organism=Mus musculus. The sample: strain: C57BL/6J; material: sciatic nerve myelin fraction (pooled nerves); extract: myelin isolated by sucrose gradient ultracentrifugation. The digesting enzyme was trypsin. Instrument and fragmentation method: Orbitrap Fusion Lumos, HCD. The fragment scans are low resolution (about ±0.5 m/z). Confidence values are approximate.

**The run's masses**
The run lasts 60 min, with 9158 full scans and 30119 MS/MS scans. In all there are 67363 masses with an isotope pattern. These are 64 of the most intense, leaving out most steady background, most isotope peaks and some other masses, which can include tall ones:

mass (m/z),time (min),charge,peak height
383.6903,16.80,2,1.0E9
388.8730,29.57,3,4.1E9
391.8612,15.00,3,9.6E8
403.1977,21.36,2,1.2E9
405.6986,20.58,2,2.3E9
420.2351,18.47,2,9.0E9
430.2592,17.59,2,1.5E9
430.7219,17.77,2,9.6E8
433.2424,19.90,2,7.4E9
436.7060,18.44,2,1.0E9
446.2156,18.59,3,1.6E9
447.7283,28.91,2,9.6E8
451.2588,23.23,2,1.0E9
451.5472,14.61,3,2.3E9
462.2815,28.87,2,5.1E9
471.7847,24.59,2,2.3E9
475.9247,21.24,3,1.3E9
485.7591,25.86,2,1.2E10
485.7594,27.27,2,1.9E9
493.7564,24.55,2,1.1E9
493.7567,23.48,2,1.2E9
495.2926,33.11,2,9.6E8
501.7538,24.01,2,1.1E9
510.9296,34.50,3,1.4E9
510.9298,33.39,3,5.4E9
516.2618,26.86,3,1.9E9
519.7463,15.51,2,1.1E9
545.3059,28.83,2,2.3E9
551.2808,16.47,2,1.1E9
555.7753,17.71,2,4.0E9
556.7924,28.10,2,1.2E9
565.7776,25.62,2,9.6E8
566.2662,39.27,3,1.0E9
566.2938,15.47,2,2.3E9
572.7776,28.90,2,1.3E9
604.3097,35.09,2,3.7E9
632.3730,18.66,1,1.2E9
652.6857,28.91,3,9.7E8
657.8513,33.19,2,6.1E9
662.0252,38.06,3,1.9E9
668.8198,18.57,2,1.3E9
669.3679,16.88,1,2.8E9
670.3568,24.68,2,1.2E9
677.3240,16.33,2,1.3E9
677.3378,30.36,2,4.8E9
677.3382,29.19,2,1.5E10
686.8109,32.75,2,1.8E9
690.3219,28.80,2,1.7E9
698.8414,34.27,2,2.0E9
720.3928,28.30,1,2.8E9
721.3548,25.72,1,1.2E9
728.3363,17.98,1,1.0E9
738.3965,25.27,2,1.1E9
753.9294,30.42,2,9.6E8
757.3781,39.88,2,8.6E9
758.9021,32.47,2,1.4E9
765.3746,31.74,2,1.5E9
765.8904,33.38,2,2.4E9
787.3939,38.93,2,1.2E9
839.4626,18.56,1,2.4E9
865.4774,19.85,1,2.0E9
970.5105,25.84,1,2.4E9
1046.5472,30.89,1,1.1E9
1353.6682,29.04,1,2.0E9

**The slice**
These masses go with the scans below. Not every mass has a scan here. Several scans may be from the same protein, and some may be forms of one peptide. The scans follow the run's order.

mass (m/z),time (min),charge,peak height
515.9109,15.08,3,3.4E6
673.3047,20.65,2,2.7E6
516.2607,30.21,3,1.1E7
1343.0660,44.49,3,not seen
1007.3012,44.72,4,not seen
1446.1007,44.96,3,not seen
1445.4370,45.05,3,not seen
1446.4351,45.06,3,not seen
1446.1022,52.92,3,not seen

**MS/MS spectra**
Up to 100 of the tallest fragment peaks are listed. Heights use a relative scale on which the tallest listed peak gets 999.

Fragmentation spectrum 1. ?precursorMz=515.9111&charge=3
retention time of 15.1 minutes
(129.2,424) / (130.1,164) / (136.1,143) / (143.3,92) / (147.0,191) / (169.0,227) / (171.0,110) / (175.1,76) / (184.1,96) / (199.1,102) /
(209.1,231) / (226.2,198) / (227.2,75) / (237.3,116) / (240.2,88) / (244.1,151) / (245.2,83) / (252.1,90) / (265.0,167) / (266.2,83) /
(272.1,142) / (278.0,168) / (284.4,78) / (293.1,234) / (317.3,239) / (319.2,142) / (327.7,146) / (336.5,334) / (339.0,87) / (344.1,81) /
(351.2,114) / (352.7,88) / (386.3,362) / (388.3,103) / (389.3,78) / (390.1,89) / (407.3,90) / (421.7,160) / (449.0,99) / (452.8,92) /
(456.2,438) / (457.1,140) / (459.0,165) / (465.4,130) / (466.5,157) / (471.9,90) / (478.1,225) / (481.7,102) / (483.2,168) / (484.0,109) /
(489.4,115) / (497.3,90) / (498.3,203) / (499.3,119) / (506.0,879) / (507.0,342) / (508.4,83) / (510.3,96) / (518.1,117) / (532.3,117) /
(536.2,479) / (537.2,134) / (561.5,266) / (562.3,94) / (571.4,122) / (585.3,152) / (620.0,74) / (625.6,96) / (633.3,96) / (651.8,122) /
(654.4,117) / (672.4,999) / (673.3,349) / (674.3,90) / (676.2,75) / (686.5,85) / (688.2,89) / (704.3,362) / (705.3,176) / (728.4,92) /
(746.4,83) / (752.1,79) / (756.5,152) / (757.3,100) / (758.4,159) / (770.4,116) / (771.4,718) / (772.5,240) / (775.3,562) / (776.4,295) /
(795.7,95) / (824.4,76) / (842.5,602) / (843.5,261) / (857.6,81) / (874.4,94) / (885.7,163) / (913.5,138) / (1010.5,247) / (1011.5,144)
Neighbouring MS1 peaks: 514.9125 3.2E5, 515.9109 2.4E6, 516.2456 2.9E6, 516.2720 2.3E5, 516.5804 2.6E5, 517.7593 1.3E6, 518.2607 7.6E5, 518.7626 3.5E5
Peptide: DKYEPAAVSEHGDK 0.99
Peak identities:
319.2: y3
456.2: y4
585.3: y5
672.4: y6
771.4: y7
386.3: y7++
842.5: y8
421.7: y8++
913.5: y9
1010.5: y10
506.0: y10++
651.8: y12++
244.1: b2
407.3: b3
536.2: b4
633.3: b5
317.3: b5++
704.3: b6
352.7: b6++
775.3: b7
388.3: b7++
874.4: b8
129.2: y1-H2O
824.4: y8-H2O
390.1: b3-NH3
676.2: a6
136.1: imm. Y
457.1: y4 M+1
537.2: b4 M+1
673.3: y6 M+1
705.3: b6 M+1
772.5: y7 M+1
776.4: b7 M+1
843.5: y8 M+1
1011.5: y10 M+1

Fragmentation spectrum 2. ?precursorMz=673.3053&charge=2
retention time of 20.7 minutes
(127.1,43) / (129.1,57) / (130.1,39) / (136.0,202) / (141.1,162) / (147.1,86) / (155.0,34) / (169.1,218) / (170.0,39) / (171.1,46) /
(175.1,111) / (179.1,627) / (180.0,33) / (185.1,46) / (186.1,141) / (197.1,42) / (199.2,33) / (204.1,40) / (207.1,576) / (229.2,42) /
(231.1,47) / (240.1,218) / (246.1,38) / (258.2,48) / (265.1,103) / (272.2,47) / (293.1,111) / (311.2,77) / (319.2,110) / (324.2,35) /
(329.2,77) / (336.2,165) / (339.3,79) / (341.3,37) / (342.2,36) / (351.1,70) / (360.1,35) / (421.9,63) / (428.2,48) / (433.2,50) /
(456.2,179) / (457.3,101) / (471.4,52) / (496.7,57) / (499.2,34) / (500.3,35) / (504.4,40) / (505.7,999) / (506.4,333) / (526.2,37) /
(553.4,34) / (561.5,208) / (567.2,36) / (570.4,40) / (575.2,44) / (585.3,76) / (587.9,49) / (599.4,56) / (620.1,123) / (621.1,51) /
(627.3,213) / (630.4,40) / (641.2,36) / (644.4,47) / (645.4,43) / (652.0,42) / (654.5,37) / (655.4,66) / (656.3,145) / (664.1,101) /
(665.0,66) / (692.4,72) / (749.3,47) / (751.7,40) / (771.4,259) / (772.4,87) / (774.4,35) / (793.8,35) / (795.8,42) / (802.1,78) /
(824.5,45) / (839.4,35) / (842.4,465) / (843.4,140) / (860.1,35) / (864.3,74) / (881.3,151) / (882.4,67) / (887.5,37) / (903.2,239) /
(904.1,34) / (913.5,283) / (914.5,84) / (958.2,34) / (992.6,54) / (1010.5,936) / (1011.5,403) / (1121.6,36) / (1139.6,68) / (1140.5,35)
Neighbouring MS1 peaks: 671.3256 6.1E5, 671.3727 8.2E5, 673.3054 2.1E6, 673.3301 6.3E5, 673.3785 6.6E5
Relative to scan 1, the neutral mass is about 200.12 Da lighter. Shared peaks include that scan's y3, y4, y5, y7, y8, y9, y10 and y10++. Shifted by that mass: that scan's b3 to 207.1 (b1 here), b4 to 336.2 (b2 here), b5 to 433.2 (b3 here), b7 to 575.2 (b5 here).
Peptide: [+43.0058]-YEPAAVSEHGDK 0.85 or something else 0.15
Peak identities:
147.1: y1
319.2: y3
456.2: y4
585.3: y5
771.4: y7
842.4: y8
913.5: y9
1010.5: y10
505.7: y10++
1139.6: y11
207.1: b1
336.2: b2
433.2: b3
575.2: b5
129.1: y1-H2O
567.2: y5-H2O
1121.6: y11-H2O
656.3: b6-H2O
179.1: a1
136.0: imm. Y
772.4: y7 M+1
843.4: y8 M+1
914.5: y9 M+1
1011.5: y10 M+1
1140.5: y11 M+1

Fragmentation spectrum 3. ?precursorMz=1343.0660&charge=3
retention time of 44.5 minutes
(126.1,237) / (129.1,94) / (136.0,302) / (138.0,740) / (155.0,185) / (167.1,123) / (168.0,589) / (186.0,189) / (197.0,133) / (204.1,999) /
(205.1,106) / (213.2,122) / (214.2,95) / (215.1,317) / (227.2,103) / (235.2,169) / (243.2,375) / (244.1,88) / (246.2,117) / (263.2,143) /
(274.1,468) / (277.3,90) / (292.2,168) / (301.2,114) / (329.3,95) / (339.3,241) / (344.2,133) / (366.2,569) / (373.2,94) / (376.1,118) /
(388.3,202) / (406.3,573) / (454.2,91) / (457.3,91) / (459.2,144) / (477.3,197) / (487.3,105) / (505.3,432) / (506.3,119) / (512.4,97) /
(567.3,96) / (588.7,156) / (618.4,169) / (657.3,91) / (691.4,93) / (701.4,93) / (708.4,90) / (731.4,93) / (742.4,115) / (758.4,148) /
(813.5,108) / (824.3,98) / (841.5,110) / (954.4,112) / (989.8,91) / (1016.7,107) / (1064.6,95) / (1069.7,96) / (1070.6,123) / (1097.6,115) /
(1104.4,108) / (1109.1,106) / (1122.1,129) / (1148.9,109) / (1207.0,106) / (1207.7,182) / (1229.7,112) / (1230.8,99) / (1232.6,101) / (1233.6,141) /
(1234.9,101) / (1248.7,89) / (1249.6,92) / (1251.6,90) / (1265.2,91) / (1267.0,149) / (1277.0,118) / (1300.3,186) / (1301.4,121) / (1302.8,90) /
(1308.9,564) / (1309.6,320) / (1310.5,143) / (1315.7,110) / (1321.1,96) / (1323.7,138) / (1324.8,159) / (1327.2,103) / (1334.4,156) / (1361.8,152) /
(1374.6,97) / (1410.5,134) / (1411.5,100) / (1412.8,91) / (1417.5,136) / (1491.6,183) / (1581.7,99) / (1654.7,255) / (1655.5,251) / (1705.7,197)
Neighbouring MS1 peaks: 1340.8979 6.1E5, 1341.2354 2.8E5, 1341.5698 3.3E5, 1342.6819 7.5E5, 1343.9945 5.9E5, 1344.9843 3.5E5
Peptide: EIYVITPETFSTISVVGLIVYVIKKYGASFGEFIDK as its M+1 isotope 0.90
Peak identities:
708.4: y6
1070.6: y10
1233.6: y11
1361.8: y12
1267.0: y23++
1417.5: y26++
1654.7: y30++
243.2: b2
406.3: b3
505.3: b4
618.4: b5
1581.7: b14
388.3: b3-H2O
487.3: b4-H2O
701.4: b6-H2O
215.1: a2
136.0: imm. Y
506.3: b4 M+1

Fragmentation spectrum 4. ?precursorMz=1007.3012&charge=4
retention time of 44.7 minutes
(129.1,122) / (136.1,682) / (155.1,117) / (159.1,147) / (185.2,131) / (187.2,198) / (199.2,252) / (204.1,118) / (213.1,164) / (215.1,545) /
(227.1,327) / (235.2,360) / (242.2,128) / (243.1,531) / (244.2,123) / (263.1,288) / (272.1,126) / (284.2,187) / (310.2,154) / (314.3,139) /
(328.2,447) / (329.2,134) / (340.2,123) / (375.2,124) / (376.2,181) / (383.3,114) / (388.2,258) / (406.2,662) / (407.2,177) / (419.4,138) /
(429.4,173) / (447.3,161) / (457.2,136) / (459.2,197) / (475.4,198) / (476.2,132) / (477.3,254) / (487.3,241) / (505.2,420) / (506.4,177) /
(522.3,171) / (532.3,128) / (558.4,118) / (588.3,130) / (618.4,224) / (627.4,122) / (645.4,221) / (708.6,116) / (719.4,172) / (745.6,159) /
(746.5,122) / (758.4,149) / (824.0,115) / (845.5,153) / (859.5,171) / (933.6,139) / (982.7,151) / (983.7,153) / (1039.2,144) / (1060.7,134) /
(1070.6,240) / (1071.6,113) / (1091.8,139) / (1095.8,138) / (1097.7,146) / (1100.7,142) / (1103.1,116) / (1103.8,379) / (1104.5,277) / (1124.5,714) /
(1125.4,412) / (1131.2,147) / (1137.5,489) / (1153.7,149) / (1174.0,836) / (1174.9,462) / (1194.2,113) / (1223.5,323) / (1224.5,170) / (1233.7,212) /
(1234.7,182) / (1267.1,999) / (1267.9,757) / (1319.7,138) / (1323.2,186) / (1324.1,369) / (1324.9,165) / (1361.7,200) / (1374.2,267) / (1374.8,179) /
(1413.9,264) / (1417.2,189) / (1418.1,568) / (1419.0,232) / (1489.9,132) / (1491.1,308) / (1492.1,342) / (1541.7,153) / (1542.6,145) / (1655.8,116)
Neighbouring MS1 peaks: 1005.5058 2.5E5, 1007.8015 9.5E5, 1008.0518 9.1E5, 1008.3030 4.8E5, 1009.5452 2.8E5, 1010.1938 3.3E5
Peptide: EIYVITPETFSTISVVGLIVYVIKKYGASFGEFIDK 0.99
Peak identities:
375.2: y3
522.3: y4
1070.6: y10
1233.7: y11
1361.7: y12
1489.9: y13
745.6: y13++
982.7: y17++
1039.2: y18++
1095.8: y19++
1124.5: y20++
1174.0: y21++
1223.5: y22++
1267.1: y23++
1323.2: y24++
1374.2: y25++
1417.2: y26++
1491.1: y27++
1541.7: y28++
243.1: b2
406.2: b3
505.2: b4
618.4: b5
719.4: b6
129.1: y1-H2O
388.2: b3-H2O
487.3: b4-H2O
215.1: a2
477.3: a4
136.1: imm. Y
407.2: b3 M+1
506.4: b4 M+1
1071.6: y10 M+1
1234.7: y11 M+1

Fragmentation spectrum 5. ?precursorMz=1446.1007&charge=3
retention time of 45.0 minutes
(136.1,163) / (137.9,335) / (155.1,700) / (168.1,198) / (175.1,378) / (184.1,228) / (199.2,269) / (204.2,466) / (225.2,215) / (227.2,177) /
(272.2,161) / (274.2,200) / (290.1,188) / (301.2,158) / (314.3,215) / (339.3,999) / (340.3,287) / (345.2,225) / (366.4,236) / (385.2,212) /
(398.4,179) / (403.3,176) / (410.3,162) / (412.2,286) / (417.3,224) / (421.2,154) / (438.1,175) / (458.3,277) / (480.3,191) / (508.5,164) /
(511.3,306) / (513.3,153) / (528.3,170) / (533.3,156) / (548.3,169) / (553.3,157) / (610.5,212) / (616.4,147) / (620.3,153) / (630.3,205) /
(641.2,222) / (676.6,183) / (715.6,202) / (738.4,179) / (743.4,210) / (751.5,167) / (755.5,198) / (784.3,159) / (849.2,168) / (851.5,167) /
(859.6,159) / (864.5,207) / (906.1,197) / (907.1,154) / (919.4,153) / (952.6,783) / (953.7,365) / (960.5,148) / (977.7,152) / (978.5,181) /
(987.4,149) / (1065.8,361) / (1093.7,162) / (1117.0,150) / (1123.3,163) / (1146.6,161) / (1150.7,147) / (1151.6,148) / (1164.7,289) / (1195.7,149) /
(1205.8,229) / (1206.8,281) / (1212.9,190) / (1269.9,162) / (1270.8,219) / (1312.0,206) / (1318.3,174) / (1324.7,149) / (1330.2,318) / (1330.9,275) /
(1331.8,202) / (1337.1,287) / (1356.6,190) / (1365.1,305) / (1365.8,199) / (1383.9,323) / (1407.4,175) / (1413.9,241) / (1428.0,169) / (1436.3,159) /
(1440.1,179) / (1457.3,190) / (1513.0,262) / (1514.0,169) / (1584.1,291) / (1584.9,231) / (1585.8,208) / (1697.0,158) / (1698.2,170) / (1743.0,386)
Peptide: LISMAYGQIGM[+15.9949]IQALGGFFTYFVILAEN[+0.9840]GFLPFHLLGIR as its M+1 isotope 0.80 or LISMAYGQIGM[+15.9949]IQALGGFFTYFVILAENGFLPFHLLGIR as its M+2 isotope 0.10
Either deamidation, or the instrument picked a heavier isotope.
Peak identities, taking the likeliest candidate:
175.1: y1
345.2: y3
458.3: y4
952.6: y8
1065.8: y9
533.3: y9++
1212.9: y10
1269.9: y11
906.1: y16++
1337.1: y23++
1365.1: y24++
1457.3: y26++
227.2: b2
314.3: b3
864.5: b8
977.7: b9
553.3: y5-H2O
960.5: b9-NH3
199.2: a2
417.3: a4
1440.1: parent-H2O+++
136.1: imm. Y
953.7: y8 M+1

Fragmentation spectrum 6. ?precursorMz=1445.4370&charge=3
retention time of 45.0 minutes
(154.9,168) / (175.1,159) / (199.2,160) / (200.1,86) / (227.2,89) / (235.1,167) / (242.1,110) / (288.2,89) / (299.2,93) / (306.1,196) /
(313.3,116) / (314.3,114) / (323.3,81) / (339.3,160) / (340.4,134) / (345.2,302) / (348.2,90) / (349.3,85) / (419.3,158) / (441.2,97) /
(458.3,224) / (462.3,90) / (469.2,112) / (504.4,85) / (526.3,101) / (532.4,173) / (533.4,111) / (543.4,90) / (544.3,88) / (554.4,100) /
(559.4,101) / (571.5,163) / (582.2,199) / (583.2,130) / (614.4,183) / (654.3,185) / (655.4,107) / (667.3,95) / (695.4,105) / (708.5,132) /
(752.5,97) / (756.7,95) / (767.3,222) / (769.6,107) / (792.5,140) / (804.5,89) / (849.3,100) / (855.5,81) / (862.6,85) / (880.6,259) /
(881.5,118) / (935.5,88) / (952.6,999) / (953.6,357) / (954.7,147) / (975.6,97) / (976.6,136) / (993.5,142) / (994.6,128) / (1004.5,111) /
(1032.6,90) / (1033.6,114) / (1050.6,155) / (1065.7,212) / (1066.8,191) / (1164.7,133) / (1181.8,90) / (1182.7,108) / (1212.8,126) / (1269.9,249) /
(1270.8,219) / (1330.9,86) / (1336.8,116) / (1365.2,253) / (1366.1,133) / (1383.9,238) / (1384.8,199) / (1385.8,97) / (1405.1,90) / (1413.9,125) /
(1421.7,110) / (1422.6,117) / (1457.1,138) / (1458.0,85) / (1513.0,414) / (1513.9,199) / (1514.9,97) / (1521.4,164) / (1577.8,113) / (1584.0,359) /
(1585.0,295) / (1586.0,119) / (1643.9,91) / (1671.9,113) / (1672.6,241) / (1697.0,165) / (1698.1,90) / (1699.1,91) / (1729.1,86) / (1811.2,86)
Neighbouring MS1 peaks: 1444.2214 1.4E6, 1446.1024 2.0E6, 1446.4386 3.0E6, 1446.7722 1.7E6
Peptide: LISM[+15.9949]AYGQIGMIQALGGFFTYFVILAENGFLPFHLLGIR 0.99
Peak identities:
175.1: y1
288.2: y2
345.2: y3
458.3: y4
571.5: y5
708.5: y6
855.5: y7
952.6: y8
1065.7: y9
1212.8: y10
1269.9: y11
1383.9: y12
1513.0: y13
1584.0: y14
792.5: y14++
1697.0: y15
849.3: y15++
1365.2: y24++
1421.7: y25++
1457.1: y26++
1577.8: y28++
227.2: b2
532.4: b5
695.4: b6
752.5: b7
880.6: b8
993.5: b9
1050.6: b10
1181.8: b11
554.4: y5-NH3
975.6: b9-H2O
976.6: b9-NH3
1032.6: b10-H2O
1033.6: b10-NH3
199.2: a2
504.4: a5
881.5: b8 M+1
953.6: y8 M+1
1270.8: y11 M+1
1384.8: y12 M+1
1513.9: y13 M+1
1585.0: y14 M+1
1698.1: y15 M+1

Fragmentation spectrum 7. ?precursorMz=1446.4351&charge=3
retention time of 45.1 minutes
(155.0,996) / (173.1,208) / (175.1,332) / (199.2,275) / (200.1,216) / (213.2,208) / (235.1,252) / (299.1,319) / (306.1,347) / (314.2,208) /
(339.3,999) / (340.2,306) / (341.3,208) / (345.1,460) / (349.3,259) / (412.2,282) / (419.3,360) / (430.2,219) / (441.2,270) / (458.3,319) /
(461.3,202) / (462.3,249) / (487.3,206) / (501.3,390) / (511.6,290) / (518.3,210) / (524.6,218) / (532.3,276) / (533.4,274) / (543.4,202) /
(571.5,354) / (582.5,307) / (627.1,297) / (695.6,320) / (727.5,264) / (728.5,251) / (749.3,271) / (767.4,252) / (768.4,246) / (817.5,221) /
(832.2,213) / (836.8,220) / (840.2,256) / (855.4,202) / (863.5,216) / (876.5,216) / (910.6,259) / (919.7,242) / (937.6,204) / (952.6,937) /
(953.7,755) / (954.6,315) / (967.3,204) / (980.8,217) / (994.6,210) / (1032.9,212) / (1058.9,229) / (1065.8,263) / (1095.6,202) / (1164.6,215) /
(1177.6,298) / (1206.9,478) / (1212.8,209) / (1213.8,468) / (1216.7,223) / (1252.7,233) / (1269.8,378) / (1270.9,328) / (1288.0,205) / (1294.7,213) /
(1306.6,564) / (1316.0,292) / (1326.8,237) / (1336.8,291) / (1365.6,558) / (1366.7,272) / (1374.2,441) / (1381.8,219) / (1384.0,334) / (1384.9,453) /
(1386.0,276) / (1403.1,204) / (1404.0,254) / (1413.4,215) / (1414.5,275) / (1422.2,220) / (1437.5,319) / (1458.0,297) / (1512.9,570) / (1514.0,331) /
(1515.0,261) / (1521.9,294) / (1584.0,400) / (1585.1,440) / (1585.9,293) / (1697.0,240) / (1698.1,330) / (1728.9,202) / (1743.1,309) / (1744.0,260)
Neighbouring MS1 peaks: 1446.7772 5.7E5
Peptide: LISM[+15.9949]AYGQIGMIQALGGFFTYFVILAEN[+0.9840]GFLPFHLLGIR as its M+2 isotope 0.85 or something else 0.15
Peak identities:
175.1: y1
345.1: y3
458.3: y4
571.5: y5
855.4: y7
952.6: y8
1065.8: y9
1212.8: y10
1269.8: y11
1384.9: y12
1585.1: y14
1698.1: y15
1336.8: y23++
1365.6: y24++
1422.2: y25++
1728.9: y31++
314.2: b3
461.3: b4
532.3: b5
695.6: b6
1294.7: b12
1058.9: b20++
1213.8: b22++
1252.7: y11-NH3
863.5: b8-NH3
1164.6: b11-NH3
199.2: a2
1270.9: y11 M+1
1386.0: y12 M+1
1585.9: y14 M+1

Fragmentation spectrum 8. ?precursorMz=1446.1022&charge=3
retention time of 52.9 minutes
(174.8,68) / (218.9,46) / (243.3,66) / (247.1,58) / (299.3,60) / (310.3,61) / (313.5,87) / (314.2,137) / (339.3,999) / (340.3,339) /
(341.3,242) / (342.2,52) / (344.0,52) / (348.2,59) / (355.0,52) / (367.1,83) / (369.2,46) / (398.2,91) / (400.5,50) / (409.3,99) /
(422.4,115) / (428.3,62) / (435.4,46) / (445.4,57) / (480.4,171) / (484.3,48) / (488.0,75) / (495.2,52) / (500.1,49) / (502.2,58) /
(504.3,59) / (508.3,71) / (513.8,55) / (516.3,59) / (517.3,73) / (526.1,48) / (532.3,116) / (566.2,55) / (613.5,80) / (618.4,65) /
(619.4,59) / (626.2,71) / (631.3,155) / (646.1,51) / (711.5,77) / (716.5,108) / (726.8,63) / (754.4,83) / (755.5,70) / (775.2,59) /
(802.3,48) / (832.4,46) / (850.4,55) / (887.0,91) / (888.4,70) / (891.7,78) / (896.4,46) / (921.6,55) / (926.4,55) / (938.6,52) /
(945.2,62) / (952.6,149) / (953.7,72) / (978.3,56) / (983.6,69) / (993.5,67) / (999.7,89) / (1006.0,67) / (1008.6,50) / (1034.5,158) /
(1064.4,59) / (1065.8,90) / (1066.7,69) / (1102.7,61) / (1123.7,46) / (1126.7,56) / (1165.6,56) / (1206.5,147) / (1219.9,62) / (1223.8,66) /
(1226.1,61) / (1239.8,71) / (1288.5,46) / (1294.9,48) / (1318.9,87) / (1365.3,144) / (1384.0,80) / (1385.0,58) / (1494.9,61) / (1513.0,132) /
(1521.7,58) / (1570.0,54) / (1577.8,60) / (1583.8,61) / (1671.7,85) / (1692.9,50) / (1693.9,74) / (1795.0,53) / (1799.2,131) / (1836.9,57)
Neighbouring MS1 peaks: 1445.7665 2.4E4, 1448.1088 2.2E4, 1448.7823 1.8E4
Peptide: LISMAYGQIGM[+15.9949]IQALGGFFTYFVILAENGFLPFHLLGIR as its M+2 isotope 0.50 or LISM[+15.9949]AYGQIGMIQALGGFFTYFVILAENGFLPFHLLGIR as its M+2 isotope 0.20 or LISMAYGQIGM[+15.9949]IQALGGFFTYFVILAEN[+0.9840]GFLPFHLLGIR as its M+1 isotope 0.05 or LISMAYGQIGM[+15.9949]IQ[+0.9840]ALGGFFTYFVILAENGFLPFHLLGIR as its M+1 isotope 0.05 or something else 0.20
Peak identities, taking the likeliest candidate:
952.6: y8
1065.8: y9
1513.0: y13
1583.8: y14
314.2: b3
445.4: b4
516.3: b5
1034.5: b10
1294.9: b12
1494.9: y13-H2O
953.7: y8 M+1
1066.7: y9 M+1

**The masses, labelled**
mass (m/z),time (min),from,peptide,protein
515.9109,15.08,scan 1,DKYEPAAVSEHGDK,Atp1a1
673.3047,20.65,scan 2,[+43.0058]-YEPAAVSEHGDK,Atp1a1
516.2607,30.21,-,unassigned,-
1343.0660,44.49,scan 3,EIYVITPETFSTISVVGLIVYVIKKYGASFGEFIDK as its M+1 isotope,Atp5pb
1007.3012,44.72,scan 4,EIYVITPETFSTISVVGLIVYVIKKYGASFGEFIDK,Atp5pb
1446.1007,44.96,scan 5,LISMAYGQIGM[+15.9949]IQALGGFFTYFVILAEN[+0.9840]GFLPFHLLGIR as its M+1 isotope (uncertain),Atp1a1
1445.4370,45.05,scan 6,LISM[+15.9949]AYGQIGMIQALGGFFTYFVILAENGFLPFHLLGIR,Atp1a1
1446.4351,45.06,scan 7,LISM[+15.9949]AYGQIGMIQALGGFFTYFVILAEN[+0.9840]GFLPFHLLGIR as its M+2 isotope,Atp1a1
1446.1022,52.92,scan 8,LISMAYGQIGM[+15.9949]IQALGGFFTYFVILAENGFLPFHLLGIR as its M+2 isotope (modification uncertain),Atp1a1

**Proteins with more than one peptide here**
- Scans 1, 2, 5, 6, 7 and 8: 3 peptides of Sodium/potassium-transporting ATPase subunit alpha-1 (Atp1a1, Q8VDN2). These scans cover residues 8-21 and 849-887 of its 1023 residues.